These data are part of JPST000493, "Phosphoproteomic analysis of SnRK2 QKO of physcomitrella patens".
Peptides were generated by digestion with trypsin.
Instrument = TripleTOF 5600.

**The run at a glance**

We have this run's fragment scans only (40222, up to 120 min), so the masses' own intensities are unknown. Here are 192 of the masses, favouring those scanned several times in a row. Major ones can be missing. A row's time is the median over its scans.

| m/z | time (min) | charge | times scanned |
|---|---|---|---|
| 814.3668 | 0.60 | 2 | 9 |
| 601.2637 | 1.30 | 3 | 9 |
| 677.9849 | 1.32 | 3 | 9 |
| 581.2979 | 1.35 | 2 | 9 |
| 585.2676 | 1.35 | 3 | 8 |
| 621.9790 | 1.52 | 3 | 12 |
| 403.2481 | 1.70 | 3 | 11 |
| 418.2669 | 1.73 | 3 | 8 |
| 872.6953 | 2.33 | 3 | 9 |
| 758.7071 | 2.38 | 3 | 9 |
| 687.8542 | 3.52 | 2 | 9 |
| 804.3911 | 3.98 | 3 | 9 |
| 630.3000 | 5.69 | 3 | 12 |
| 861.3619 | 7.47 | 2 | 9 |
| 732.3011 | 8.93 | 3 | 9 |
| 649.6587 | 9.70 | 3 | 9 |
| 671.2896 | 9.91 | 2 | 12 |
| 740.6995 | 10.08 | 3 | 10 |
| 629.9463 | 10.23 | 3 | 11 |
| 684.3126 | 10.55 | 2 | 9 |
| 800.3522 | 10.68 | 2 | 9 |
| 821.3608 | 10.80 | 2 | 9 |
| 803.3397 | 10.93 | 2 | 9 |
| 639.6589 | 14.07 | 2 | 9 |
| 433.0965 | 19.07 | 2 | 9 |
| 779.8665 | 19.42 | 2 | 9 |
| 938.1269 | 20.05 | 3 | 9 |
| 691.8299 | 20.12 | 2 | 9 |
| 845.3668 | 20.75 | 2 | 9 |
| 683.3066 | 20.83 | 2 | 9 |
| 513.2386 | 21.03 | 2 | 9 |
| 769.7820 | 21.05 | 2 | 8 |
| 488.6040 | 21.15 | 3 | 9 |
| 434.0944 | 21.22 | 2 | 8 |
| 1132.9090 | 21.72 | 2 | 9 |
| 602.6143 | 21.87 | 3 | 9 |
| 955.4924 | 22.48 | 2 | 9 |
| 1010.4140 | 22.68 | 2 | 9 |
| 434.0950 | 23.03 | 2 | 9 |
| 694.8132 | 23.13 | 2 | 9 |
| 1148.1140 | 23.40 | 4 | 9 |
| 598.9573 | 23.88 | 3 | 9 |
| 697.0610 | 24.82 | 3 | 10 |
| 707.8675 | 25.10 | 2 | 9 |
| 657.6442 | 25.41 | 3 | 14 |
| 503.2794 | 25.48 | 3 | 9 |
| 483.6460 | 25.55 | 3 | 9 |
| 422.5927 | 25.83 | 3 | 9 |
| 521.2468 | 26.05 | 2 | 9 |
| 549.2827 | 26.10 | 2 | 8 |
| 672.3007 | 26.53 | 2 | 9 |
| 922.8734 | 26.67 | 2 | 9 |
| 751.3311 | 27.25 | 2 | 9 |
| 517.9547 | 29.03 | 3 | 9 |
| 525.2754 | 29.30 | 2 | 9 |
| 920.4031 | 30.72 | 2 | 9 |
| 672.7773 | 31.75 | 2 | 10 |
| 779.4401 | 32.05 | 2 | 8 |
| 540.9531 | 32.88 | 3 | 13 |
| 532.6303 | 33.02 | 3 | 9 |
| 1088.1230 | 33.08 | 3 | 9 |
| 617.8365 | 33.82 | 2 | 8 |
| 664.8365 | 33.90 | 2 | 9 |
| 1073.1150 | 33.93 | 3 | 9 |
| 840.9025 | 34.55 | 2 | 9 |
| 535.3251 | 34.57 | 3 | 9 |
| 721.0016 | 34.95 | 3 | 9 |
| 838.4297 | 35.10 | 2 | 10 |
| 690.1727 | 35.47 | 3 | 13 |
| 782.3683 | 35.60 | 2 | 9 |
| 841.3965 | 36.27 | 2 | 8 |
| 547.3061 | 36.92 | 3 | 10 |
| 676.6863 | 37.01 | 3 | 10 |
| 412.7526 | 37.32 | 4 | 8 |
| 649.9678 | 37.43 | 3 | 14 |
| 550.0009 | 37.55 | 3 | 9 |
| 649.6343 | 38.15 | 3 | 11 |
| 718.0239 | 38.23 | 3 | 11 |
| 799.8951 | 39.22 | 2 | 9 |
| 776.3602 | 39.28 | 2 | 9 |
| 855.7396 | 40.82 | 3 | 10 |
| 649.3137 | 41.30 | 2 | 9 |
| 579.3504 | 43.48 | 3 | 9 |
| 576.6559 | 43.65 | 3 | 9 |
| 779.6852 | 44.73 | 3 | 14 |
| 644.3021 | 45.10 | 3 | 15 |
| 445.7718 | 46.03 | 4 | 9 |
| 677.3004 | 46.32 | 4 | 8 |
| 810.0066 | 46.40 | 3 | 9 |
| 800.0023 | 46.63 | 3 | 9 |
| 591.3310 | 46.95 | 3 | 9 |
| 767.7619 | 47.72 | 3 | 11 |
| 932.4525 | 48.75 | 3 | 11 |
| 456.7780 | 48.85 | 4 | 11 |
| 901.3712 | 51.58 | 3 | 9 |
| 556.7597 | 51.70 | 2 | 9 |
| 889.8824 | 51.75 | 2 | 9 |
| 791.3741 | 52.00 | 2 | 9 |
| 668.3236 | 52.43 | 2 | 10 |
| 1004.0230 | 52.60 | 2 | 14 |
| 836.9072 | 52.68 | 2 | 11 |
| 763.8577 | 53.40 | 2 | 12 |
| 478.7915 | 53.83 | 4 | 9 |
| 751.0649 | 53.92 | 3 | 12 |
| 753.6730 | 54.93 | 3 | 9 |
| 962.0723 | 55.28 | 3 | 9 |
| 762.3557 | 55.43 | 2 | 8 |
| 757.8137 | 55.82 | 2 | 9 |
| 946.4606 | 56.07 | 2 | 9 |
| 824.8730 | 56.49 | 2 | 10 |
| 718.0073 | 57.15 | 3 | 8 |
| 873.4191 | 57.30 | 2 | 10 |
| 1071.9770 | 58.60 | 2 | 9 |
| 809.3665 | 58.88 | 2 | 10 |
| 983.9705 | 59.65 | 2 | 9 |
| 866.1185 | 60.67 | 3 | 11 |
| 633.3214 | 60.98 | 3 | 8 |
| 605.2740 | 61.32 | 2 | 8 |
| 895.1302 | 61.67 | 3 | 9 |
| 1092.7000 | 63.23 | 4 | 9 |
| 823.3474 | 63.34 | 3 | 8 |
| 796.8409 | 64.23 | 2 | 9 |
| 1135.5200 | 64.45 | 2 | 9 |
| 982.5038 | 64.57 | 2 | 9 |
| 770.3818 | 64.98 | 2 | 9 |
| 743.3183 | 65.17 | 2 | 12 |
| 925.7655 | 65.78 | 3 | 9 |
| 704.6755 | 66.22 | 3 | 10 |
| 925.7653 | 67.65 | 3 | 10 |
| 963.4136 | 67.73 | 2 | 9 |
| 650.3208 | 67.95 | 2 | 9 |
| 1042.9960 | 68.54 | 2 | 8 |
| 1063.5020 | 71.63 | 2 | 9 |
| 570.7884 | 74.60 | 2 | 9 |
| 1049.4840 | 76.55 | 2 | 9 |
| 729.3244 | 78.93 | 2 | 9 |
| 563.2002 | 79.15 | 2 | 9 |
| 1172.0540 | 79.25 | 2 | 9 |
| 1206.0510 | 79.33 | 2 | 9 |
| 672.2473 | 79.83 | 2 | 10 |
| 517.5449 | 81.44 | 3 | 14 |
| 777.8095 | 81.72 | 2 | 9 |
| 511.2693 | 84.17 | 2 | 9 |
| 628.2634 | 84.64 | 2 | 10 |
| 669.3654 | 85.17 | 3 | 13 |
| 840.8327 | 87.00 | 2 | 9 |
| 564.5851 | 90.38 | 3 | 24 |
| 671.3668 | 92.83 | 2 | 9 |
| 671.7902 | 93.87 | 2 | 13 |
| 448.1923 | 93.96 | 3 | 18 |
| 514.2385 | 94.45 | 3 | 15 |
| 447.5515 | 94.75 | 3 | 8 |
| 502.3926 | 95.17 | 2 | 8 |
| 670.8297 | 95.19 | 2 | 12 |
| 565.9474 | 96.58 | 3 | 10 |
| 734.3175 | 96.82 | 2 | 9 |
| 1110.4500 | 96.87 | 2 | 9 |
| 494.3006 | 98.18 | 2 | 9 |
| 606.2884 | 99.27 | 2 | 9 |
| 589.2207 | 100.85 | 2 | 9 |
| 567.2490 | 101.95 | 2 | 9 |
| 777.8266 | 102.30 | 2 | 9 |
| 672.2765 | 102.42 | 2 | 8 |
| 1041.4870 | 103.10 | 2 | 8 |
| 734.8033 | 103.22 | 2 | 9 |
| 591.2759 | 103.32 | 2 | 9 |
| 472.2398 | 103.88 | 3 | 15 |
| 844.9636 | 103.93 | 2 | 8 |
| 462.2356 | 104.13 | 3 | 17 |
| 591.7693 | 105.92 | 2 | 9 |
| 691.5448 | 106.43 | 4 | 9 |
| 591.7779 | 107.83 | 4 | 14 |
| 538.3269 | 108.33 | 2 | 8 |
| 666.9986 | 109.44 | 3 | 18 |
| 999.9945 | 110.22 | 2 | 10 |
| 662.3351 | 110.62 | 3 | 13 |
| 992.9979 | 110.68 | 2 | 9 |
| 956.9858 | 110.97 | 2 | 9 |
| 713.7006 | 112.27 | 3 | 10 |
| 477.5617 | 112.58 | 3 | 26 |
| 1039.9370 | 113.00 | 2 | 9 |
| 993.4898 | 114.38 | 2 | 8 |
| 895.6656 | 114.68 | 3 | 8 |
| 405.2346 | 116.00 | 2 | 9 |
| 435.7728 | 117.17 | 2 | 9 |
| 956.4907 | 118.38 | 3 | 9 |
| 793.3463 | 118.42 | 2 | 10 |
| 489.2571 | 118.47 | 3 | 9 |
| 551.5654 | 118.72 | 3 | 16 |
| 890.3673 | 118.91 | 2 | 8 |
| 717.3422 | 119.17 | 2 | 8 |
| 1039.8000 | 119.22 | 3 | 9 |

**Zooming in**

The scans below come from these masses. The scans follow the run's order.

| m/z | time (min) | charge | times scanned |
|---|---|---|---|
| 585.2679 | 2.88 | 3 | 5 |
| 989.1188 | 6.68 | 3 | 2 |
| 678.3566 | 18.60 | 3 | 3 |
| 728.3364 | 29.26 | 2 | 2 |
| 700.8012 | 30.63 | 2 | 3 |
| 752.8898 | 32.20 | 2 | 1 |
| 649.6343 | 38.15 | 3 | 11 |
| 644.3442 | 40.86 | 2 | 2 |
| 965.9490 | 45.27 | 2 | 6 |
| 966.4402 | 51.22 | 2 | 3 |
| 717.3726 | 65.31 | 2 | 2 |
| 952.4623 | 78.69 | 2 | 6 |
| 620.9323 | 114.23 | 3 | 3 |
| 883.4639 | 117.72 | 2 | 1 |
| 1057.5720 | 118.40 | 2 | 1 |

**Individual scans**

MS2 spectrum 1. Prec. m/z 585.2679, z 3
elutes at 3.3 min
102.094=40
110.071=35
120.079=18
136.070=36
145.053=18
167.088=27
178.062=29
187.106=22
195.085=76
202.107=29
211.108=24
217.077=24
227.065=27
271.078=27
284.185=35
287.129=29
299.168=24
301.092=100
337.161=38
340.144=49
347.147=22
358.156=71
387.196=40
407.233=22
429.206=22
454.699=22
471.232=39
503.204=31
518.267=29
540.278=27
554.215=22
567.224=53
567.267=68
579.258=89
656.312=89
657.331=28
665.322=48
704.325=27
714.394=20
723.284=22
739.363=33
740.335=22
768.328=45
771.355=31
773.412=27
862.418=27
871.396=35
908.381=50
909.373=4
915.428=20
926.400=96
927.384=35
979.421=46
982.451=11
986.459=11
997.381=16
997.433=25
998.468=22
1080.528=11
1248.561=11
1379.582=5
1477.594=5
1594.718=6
Call: GHYLNATAGTCEEM(ox)IK (toss-up) / GHYLNATAGTCEEM(ox)LK (toss-up)
Peak assignments, assuming the first: 110.071: imm. H, 195.085: b(2), 340.144: b(3)-H2O, 358.156: b(3), 407.233: y(3), 454.699: y(8)-H2O++, 471.232: b(4), 518.267: y(4)-H2O, 567.267: b(5)-H2O, 579.258: prec-H2O+++, 656.312: b(6), 665.322: y(5), 704.325: y(6)-CH4SO, 739.363: b(7)-H2O, 740.335: b(7)-NH3, 768.328: y(6), 771.355: y(14)-H2O++, 908.381: y(8)-H2O, 909.373: y(8)-NH3, 926.400: y(8), 979.421: y(9)-H2O, 986.459: b(10), 997.433: y(9), 1477.594: b(14)-NH3

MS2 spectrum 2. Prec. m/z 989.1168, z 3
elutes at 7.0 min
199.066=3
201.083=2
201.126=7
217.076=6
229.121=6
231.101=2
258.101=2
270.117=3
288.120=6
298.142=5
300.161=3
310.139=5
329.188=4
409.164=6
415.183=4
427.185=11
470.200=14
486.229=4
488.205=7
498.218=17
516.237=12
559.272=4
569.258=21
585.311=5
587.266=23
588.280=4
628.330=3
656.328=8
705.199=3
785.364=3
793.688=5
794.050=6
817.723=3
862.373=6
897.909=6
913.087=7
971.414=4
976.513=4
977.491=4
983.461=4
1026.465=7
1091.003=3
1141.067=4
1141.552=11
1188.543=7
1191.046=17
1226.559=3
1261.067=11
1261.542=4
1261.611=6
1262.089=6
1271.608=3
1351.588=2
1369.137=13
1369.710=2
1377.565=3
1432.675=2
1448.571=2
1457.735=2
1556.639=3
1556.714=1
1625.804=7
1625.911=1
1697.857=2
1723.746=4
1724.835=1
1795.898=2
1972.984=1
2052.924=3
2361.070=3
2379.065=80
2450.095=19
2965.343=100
Call: EVSEAAPTESAVAPAADT(ph)PDRVATSDEKA (likely) / EVSEAAPTESAVAPAADTPDRVATS(ph)DEKA (long shot) / EVSEAAPTESAVAPAADTPDRVAT(ph)SDEKA (long shot)
Peak assignments, assuming the first: 201.126: a(2), 229.121: b(2), 288.120: int. SEA, 298.142: b(3)-H2O, 329.188: y(3)-H2O, 415.183: int. PTES, 427.185: b(4)-H2O, 498.218: b(5)-H2O, 516.237: b(5), 559.272: a(6), 569.258: b(6)-H2O, 587.266: b(6), 785.364: b(8), 862.373: y(16)++, 897.909: y(17)++, 976.513: y(9), 977.491: y(20)-H3PO4++, 1026.465: y(20)++, 1091.003: y(21)++, 1141.067: y(23)-H3PO4++, 1261.067: y(25)++, 1271.608: y(12)-H3PO4, 1351.588: y(12)-H2O, 1369.137: y(27)++, 1625.804: y(16)-H3PO4, 1723.746: y(16), 1795.898: y(18)-H3PO4, 2361.070: y(23)-H2O, 2379.065: y(23), 2450.095: y(24)

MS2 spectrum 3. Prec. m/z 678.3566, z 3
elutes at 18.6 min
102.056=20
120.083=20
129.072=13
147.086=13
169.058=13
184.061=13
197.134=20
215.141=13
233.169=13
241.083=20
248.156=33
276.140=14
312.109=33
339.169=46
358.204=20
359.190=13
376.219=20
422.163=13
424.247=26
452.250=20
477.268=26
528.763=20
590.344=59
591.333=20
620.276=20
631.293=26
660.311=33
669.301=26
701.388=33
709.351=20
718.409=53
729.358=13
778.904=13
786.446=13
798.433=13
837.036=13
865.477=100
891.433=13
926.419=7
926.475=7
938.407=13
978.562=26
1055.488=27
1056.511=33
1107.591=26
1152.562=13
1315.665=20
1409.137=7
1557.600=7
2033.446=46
Call: EINLQEAQEIFQLTQTK (very likely)
Peak assignments: 102.056: a(1), 120.083: imm. F, 215.141: a(2), 339.169: b(3)-H2O, 358.204: y(3)-H2O, 359.190: y(3)-NH3, 376.219: y(3), 452.250: b(4)-H2O, 477.268: y(4), 590.344: y(5), 701.388: y(6)-NH3, 709.351: b(6)-H2O, 718.409: y(6), 865.477: y(7), 926.475: b(8), 978.562: y(8), 1055.488: b(9), 1107.591: y(9), 1315.665: b(11)

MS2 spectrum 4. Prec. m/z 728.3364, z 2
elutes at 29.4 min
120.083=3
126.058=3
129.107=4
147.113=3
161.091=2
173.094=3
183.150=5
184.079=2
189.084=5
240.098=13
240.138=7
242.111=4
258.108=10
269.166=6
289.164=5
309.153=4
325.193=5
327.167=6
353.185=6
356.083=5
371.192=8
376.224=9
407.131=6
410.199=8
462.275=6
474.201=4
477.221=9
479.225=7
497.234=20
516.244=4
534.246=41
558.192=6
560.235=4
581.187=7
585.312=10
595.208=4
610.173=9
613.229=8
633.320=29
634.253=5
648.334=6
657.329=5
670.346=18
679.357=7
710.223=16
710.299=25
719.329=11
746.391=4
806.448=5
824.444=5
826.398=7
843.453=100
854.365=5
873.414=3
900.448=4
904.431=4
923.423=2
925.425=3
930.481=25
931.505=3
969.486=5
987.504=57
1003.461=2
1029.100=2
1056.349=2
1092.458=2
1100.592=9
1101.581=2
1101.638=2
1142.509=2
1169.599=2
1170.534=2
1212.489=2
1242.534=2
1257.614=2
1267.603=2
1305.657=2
Call: STS(ph)LGSPIVGGMNR (very likely)
Peak assignments: 161.091: a(2), 189.084: b(2), 258.108: b(3)-H3PO4, 289.164: y(2), 356.083: b(3), 371.192: b(4)-H3PO4, 477.221: y(4), 534.246: y(5), 585.312: y(12)-H3PO4++, 595.208: b(6)-H2O, 613.229: b(6), 633.320: y(6), 679.357: prec-H3PO4++, 719.329: prec-H2O++, 746.391: y(7), 824.444: b(9)-H3PO4, 843.453: y(8), 904.431: b(9)-H2O, 930.481: y(9), 969.486: y(10)-H2O, 987.504: y(10), 1100.592: y(11), 1169.599: y(12)-H3PO4, 1267.603: y(12)

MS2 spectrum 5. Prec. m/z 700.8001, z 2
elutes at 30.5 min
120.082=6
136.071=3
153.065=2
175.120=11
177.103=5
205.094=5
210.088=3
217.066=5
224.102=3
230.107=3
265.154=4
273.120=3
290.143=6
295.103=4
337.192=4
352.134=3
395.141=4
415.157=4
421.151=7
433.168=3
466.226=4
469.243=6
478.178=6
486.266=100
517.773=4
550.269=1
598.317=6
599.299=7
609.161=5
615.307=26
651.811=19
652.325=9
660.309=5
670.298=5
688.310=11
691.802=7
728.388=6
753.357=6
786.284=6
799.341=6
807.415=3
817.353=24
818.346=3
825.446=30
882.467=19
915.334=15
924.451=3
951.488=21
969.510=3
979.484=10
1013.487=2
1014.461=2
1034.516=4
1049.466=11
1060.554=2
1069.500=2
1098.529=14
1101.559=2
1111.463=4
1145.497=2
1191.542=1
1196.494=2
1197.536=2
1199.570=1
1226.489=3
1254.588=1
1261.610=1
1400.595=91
Call: GFM(ox)S(ph)GPLEPVDR (near certain)
Peak assignments: 120.082: imm. F, 175.120: y(1), 177.103: a(2), 205.094: b(2), 273.120: y(2)-NH3, 290.143: y(2), 352.134: b(3), 421.151: b(4)-H3PO4, 469.243: y(4)-NH3, 478.178: b(5)-H3PO4, 486.266: y(4), 615.307: y(5), 651.811: prec-H3PO4++, 688.310: b(7)-H3PO4, 691.802: prec-H2O++, 728.388: y(6), 786.284: b(7), 817.353: b(8)-H3PO4, 825.446: y(7), 882.467: y(8), 915.334: b(8), 951.488: y(9)-H3PO4, 1013.487: b(10)-H3PO4, 1049.466: y(9), 1098.529: y(10)-H3PO4, 1111.463: b(10), 1196.494: y(10), 1226.489: b(11), 1400.595: prec

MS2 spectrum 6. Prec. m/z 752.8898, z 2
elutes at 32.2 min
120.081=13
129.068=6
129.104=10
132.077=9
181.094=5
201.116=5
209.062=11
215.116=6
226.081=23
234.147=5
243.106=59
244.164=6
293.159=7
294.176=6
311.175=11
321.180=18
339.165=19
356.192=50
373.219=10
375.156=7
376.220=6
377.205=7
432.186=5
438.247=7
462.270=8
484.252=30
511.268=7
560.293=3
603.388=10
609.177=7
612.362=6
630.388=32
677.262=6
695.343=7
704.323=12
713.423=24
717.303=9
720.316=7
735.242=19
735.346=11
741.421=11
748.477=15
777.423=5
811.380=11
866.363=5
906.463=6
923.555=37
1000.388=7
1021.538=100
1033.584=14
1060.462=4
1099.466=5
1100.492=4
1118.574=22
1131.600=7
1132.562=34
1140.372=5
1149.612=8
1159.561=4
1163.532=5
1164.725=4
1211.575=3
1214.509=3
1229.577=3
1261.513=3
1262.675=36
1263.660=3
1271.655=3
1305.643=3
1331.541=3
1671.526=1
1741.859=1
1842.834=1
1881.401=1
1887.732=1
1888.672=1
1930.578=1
Call: NQIQPLT(ph)PVLSSK (near certain)
Peak assignments: 129.104: y(1)-H2O, 215.116: a(2), 226.081: b(2)-NH3, 234.147: y(2), 243.106: b(2), 321.180: y(3), 339.165: b(3)-NH3, 356.192: b(3), 484.252: b(4), 511.268: y(9)++, 612.362: y(6)-H2O, 630.388: y(6), 713.423: y(7)-H3PO4, 777.423: b(7)-H3PO4, 906.463: y(8)-H2O, 923.555: y(9)-H3PO4, 1021.538: y(9), 1131.600: y(10)-H2O, 1132.562: y(10)-NH3, 1149.612: y(10), 1262.675: y(11), 1271.655: b(11)

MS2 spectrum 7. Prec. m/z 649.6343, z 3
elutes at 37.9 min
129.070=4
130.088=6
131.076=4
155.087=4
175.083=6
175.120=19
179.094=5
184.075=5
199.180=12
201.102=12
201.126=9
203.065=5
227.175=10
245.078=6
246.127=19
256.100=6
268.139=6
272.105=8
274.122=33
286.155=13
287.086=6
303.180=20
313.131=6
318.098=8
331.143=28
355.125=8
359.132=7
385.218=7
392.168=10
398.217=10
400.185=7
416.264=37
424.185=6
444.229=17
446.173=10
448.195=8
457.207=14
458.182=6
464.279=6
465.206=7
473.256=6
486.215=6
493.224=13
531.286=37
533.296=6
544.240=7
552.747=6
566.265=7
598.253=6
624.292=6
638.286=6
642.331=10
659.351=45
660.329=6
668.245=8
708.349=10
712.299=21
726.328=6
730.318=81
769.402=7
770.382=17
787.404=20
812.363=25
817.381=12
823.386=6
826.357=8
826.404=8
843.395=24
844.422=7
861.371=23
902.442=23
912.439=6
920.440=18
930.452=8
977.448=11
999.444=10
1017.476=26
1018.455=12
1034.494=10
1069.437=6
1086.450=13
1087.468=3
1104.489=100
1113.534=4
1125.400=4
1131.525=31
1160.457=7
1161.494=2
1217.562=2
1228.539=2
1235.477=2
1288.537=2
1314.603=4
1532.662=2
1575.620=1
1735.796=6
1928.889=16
Call: W(ox)AGLGNDISDDQQDIQR (likely)
Peak assignments: 175.083: a(1), 175.120: y(1), 201.126: int. IS, 246.127: a(2), 274.122: b(2), 286.155: y(2)-NH3, 303.180: y(2), 313.131: b(3)-H2O, 331.143: b(3), 400.185: int. LGND, 416.264: y(3), 444.229: b(4), 531.286: y(4), 544.240: y(9)-NH3++, 552.747: y(9)++, 598.253: b(6)-NH3, 642.331: y(5)-NH3, 659.351: y(5), 712.299: b(7)-H2O, 730.318: b(7), 769.402: y(6)-H2O, 770.382: y(6)-NH3, 787.404: y(6), 826.357: b(8)-NH3, 843.395: b(8), 902.442: y(7), 912.439: b(9)-H2O, 930.452: b(9), 999.444: y(8)-H2O, 1017.476: y(8), 1087.468: y(9)-NH3, 1104.489: y(9), 1217.562: y(10), 1288.537: b(12), 1314.603: y(11)-H2O

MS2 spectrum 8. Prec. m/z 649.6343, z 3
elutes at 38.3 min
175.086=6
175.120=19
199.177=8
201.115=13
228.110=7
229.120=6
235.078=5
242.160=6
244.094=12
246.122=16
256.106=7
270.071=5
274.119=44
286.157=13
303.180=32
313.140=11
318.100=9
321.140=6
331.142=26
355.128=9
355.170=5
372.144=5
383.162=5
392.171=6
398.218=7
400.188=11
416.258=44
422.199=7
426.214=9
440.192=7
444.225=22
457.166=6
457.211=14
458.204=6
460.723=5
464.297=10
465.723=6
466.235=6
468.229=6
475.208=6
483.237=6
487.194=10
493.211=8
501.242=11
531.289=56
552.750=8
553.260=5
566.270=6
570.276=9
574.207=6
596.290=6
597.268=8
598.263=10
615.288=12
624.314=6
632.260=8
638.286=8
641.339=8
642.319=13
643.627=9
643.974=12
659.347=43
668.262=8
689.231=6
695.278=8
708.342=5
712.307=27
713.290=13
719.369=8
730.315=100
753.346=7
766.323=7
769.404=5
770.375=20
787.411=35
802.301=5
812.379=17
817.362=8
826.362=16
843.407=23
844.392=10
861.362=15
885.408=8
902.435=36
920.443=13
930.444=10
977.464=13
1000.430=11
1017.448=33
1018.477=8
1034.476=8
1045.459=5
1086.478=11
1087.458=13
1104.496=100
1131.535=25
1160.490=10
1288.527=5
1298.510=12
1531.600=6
Call: W(ox)AGLGNDISDDQQDIQR (likely)
Peak assignments: 175.086: a(1), 175.120: y(1), 229.120: int. DI, 244.094: int. DQ, 246.122: a(2), 256.106: b(2)-H2O, 274.119: b(2), 303.180: y(2), 331.142: b(3), 416.258: y(3), 426.214: b(4)-H2O, 444.225: b(4), 483.237: b(5)-H2O, 501.242: b(5), 531.289: y(4), 552.750: y(9)++, 598.263: b(6)-NH3, 615.288: b(6), 641.339: y(5)-H2O, 642.319: y(5)-NH3, 643.627: prec-H2O+++, 659.347: y(5), 712.307: b(7)-H2O, 713.290: b(7)-NH3, 730.315: b(7), 769.404: y(6)-H2O, 770.375: y(6)-NH3, 787.411: y(6), 826.362: b(8)-NH3, 843.407: b(8), 885.408: y(7)-NH3, 902.435: y(7), 930.444: b(9), 1000.430: y(8)-NH3, 1017.448: y(8), 1045.459: b(10), 1086.478: y(9)-H2O, 1087.458: y(9)-NH3, 1104.496: y(9), 1160.490: b(11)

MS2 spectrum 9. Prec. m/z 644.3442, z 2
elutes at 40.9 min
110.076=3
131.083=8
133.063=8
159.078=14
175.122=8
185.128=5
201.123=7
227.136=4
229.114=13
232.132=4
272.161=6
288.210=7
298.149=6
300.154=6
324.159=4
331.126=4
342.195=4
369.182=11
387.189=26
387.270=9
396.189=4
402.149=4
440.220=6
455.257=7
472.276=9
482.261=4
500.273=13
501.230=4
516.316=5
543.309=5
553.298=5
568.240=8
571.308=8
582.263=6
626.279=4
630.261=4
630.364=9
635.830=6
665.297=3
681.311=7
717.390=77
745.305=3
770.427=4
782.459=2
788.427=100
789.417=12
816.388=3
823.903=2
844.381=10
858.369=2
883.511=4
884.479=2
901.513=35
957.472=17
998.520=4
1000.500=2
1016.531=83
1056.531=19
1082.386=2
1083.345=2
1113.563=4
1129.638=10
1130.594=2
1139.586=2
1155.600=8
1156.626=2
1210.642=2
Call: SALDLASNEVIR (very likely)
Peak assignments: 131.083: a(2), 159.078: b(2), 175.122: y(1), 185.128: int. AL, 272.161: b(3), 300.154: int. ALD, 331.126: int. SNE, 369.182: b(4)-H2O, 387.189: b(4), 387.270: y(3), 472.276: a(5), 482.261: b(5)-H2O, 500.273: b(5), 516.316: y(4), 553.298: b(6)-H2O, 571.308: b(6), 630.364: y(5), 635.830: prec-NH3++, 717.390: y(6), 770.427: y(7)-H2O, 788.427: y(7), 883.511: y(8)-H2O, 884.479: y(8)-NH3, 901.513: y(8), 998.520: y(9)-H2O, 1000.500: b(10), 1016.531: y(9), 1113.563: b(11), 1129.638: y(10)

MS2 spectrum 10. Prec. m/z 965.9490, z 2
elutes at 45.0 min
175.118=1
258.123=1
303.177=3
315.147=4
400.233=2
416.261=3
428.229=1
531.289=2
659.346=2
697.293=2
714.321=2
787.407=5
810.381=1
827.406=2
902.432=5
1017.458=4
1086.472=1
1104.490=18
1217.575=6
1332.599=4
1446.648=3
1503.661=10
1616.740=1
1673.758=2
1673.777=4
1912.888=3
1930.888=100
Call: WAGLGNDISDDQQDIQR (near certain)
Peak assignments: 175.118: y(1), 258.123: b(2), 303.177: y(2), 315.147: b(3), 400.233: a(4), 416.261: y(3), 428.229: b(4), 531.289: y(4), 659.346: y(5), 697.293: b(7)-NH3, 714.321: b(7), 787.407: y(6), 810.381: b(8)-NH3, 827.406: b(8), 902.432: y(7), 1017.458: y(8), 1086.472: y(9)-H2O, 1104.490: y(9), 1217.575: y(10), 1332.599: y(11), 1446.648: y(12), 1503.661: y(13), 1616.740: y(14), 1673.777: y(15), 1930.888: prec

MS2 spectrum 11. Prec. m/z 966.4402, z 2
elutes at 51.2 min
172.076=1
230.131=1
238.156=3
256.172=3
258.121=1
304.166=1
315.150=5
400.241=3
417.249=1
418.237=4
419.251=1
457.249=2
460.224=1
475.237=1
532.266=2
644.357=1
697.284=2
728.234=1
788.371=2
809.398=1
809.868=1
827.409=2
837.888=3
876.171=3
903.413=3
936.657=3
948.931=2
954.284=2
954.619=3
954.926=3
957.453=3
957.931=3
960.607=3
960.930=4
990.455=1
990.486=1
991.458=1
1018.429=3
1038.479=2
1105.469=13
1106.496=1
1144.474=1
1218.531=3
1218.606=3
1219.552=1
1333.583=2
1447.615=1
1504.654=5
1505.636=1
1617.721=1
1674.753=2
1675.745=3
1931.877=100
Compared with scan 10, the neutral mass is about 0.98 Da heavier. The peaks in common include scan 10's b(2), b(3) and b(8). Moved by the same mass: scan 10's y(2) to 304.166, y(3) to 417.249, y(4) to 532.266, y(7) to 903.413, y(8) to 1018.429.
Call: WAGLGNDISDDQQDIQ(deam)R (near certain)
Peak assignments: 230.131: a(2), 258.121: b(2), 304.166: y(2), 315.150: b(3), 417.249: y(3), 532.266: y(4), 697.284: b(7)-NH3, 809.398: b(8)-H2O, 827.409: b(8), 837.888: y(15)++, 903.413: y(7), 957.453: prec-H2O++, 957.931: prec-NH3++, 1018.429: y(8), 1105.469: y(9), 1144.474: b(11), 1333.583: y(11), 1447.615: y(12), 1504.654: y(13), 1617.721: y(14), 1674.753: y(15), 1675.745: y(15) isotope, 1931.877: prec

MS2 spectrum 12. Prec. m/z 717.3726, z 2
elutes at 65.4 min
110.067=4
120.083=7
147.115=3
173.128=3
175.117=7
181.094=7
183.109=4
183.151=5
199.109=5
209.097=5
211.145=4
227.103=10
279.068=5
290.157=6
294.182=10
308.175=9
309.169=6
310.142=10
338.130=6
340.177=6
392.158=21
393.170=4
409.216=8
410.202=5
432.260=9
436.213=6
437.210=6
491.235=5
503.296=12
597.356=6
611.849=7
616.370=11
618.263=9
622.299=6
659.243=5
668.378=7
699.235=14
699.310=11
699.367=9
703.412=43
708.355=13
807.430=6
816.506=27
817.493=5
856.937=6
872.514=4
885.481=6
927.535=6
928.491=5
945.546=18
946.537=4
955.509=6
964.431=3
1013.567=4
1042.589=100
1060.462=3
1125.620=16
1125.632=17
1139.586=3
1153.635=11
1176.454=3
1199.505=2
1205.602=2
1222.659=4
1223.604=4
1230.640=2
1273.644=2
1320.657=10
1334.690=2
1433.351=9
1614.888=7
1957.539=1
Call: IPT(ph)PEISLAGTVR (near certain)
Peak assignments: 175.117: y(1), 183.151: a(2), 199.109: int. PE-CO, 211.145: b(2), 227.103: int. PE, 294.182: b(3)-H3PO4, 392.158: b(3), 432.260: y(4), 503.296: y(5), 611.849: y(12)-H3PO4++, 616.370: y(6), 618.263: b(5), 668.378: prec-H3PO4++, 703.412: y(7), 816.506: y(8), 927.535: y(9)-H2O, 945.546: y(9), 1042.589: y(10), 1125.632: y(11)-H3PO4, 1205.602: y(11)-H2O, 1222.659: y(12)-H3PO4, 1223.604: y(11), 1320.657: y(12)

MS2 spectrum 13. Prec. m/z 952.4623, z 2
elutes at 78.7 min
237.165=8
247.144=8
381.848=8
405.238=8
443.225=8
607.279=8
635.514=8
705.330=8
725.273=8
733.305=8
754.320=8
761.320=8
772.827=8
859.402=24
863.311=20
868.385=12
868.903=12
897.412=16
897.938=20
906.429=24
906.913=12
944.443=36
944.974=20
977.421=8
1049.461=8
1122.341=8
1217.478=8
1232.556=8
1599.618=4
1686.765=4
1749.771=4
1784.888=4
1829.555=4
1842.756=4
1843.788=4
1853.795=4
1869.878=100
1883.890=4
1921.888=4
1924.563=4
Call: unidentified

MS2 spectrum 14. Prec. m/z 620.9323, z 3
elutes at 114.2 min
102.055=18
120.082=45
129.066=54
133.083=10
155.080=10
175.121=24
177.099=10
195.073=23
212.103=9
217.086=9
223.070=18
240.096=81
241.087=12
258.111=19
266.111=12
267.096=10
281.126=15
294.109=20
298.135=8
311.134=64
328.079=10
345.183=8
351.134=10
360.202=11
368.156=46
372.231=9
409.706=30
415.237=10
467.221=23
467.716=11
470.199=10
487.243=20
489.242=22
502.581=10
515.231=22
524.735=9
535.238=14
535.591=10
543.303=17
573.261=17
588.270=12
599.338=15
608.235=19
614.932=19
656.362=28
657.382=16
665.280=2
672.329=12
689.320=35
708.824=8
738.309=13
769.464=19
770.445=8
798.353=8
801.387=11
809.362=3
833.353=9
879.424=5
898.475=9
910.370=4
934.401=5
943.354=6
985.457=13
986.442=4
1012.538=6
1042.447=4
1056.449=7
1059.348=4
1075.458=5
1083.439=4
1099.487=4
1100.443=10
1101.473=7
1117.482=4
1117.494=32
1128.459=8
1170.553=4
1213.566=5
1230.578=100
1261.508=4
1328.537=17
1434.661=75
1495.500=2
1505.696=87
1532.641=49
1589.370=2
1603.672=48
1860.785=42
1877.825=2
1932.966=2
Call: EQAGFLS(ph)DDEEQTRR (near certain)
Peak assignments: 102.055: a(1), 120.082: imm. F, 129.066: int. AG, 175.121: y(1), 240.096: b(2)-H2O, 258.111: b(2), 311.134: b(3)-H2O, 345.183: y(5)++, 368.156: b(4)-H2O, 409.706: y(6)++, 415.237: y(3)-NH3, 467.221: y(7)++, 515.231: b(5)-H2O, 524.735: y(8)++, 543.303: y(4)-NH3, 588.270: prec-H3PO4+++, 608.235: y(9)++, 614.932: prec-H2O+++, 672.329: y(5)-NH3, 689.320: y(11)-H3PO4++, 738.309: y(11)++, 801.387: y(6)-NH3, 1117.482: y(9)-H3PO4, 1230.578: y(10)-H3PO4, 1328.537: y(10), 1434.661: y(12)-H3PO4, 1505.696: y(13)-H3PO4, 1532.641: y(12), 1603.672: y(13), 1860.785: prec

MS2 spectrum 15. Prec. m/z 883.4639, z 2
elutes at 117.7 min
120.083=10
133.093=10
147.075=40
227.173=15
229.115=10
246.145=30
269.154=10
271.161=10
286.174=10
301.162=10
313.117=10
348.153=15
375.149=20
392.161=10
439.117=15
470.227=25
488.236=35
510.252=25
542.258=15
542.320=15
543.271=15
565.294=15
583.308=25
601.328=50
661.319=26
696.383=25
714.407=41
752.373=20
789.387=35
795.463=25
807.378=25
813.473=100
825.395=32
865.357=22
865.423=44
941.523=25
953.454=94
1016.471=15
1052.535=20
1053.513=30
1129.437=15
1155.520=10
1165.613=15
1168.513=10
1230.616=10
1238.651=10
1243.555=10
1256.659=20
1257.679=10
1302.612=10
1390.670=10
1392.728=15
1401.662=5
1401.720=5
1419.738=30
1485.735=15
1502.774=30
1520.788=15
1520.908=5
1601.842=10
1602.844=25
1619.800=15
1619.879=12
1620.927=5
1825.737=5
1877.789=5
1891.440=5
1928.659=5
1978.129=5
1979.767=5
Call: ATSDLLLVQSDLYTVQ (near certain)
Peak assignments: 147.075: y(1), 229.115: y(2)-NH3, 246.145: y(2), 375.149: b(4), 470.227: b(5)-H2O, 488.236: b(5), 510.252: y(4), 583.308: b(6)-H2O, 601.328: b(6), 696.383: b(7)-H2O, 714.407: b(7), 795.463: b(8)-H2O, 807.378: y(7)-H2O, 813.473: b(8), 825.395: y(7), 941.523: b(9), 953.454: y(8), 1052.535: y(9), 1165.613: y(10), 1238.651: b(12)-H2O, 1256.659: b(12), 1401.720: b(13)-H2O, 1419.738: b(13), 1502.774: b(14)-H2O, 1520.788: b(14), 1601.842: b(15)-H2O, 1602.844: b(15)-NH3, 1619.879: b(15)

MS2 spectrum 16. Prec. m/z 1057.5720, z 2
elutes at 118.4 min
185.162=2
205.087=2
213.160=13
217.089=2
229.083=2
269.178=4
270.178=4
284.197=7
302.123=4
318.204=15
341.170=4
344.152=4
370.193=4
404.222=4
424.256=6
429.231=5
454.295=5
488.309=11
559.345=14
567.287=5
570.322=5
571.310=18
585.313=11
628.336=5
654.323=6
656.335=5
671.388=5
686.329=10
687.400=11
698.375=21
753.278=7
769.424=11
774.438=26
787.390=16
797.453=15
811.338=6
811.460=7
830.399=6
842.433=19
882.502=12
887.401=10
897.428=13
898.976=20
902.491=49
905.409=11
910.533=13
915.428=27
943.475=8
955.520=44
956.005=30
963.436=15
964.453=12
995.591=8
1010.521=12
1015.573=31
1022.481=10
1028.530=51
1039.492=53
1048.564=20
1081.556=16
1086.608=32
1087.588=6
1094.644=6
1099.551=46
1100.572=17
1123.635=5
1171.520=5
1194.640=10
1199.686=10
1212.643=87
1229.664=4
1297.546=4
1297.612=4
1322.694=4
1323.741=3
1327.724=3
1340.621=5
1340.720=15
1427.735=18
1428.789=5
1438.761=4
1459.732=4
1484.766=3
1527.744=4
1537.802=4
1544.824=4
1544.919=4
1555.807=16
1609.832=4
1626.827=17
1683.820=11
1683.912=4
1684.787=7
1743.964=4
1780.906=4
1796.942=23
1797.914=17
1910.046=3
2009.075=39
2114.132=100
Call: GVITAEDTQLAIQSGAAGIIVS (near certain)
Peak assignments: 213.160: int. VI, 270.178: b(3), 284.197: int. GII, 318.204: y(3), 424.256: b(5)-H2O, 488.309: y(5), 559.345: y(6), 571.310: b(6), 686.329: b(7), 687.400: y(8), 774.438: y(9), 787.390: b(8), 897.428: b(9)-H2O, 902.491: y(10), 915.428: b(9), 1010.521: b(10)-H2O, 1015.573: y(11), 1028.530: b(10), 1048.564: prec-H2O++, 1081.556: b(11)-H2O, 1086.608: y(12), 1099.551: b(11), 1194.640: b(12)-H2O, 1199.686: y(13), 1212.643: b(12), 1322.694: b(13)-H2O, 1340.720: b(13), 1427.735: b(14), 1428.789: y(15), 1484.766: b(15), 1537.802: b(16)-H2O, 1555.807: b(16), 1609.832: b(17)-NH3, 1626.827: b(17), 1796.942: b(19), 1910.046: b(20), 2009.075: b(21), 2114.132: prec

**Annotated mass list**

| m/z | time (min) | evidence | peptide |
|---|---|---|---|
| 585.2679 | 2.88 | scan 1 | GHYLNATAGTCEEM(ox)IK (I or L uncertain) |
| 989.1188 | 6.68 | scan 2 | EVSEAAPTESAVAPAADT(ph)PDRVATSDEKA (site uncertain) |
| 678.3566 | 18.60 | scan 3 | EINLQEAQEIFQLTQTK |
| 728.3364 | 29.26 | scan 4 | STS(ph)LGSPIVGGMNR |
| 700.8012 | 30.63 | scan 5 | GFM(ox)S(ph)GPLEPVDR |
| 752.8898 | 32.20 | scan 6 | NQIQPLT(ph)PVLSSK |
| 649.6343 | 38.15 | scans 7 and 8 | W(ox)AGLGNDISDDQQDIQR (uncertain) |
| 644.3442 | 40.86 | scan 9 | SALDLASNEVIR |
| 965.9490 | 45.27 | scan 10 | WAGLGNDISDDQQDIQR |
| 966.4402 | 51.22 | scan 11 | WAGLGNDISDDQQDIQ(deam)R |
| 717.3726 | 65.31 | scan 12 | IPT(ph)PEISLAGTVR |
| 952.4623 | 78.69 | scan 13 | not assigned |
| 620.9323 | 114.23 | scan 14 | EQAGFLS(ph)DDEEQTRR |
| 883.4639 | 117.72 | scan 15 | ATSDLLLVQSDLYTVQ |
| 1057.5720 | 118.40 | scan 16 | GVITAEDTQLAIQSGAAGIIVS |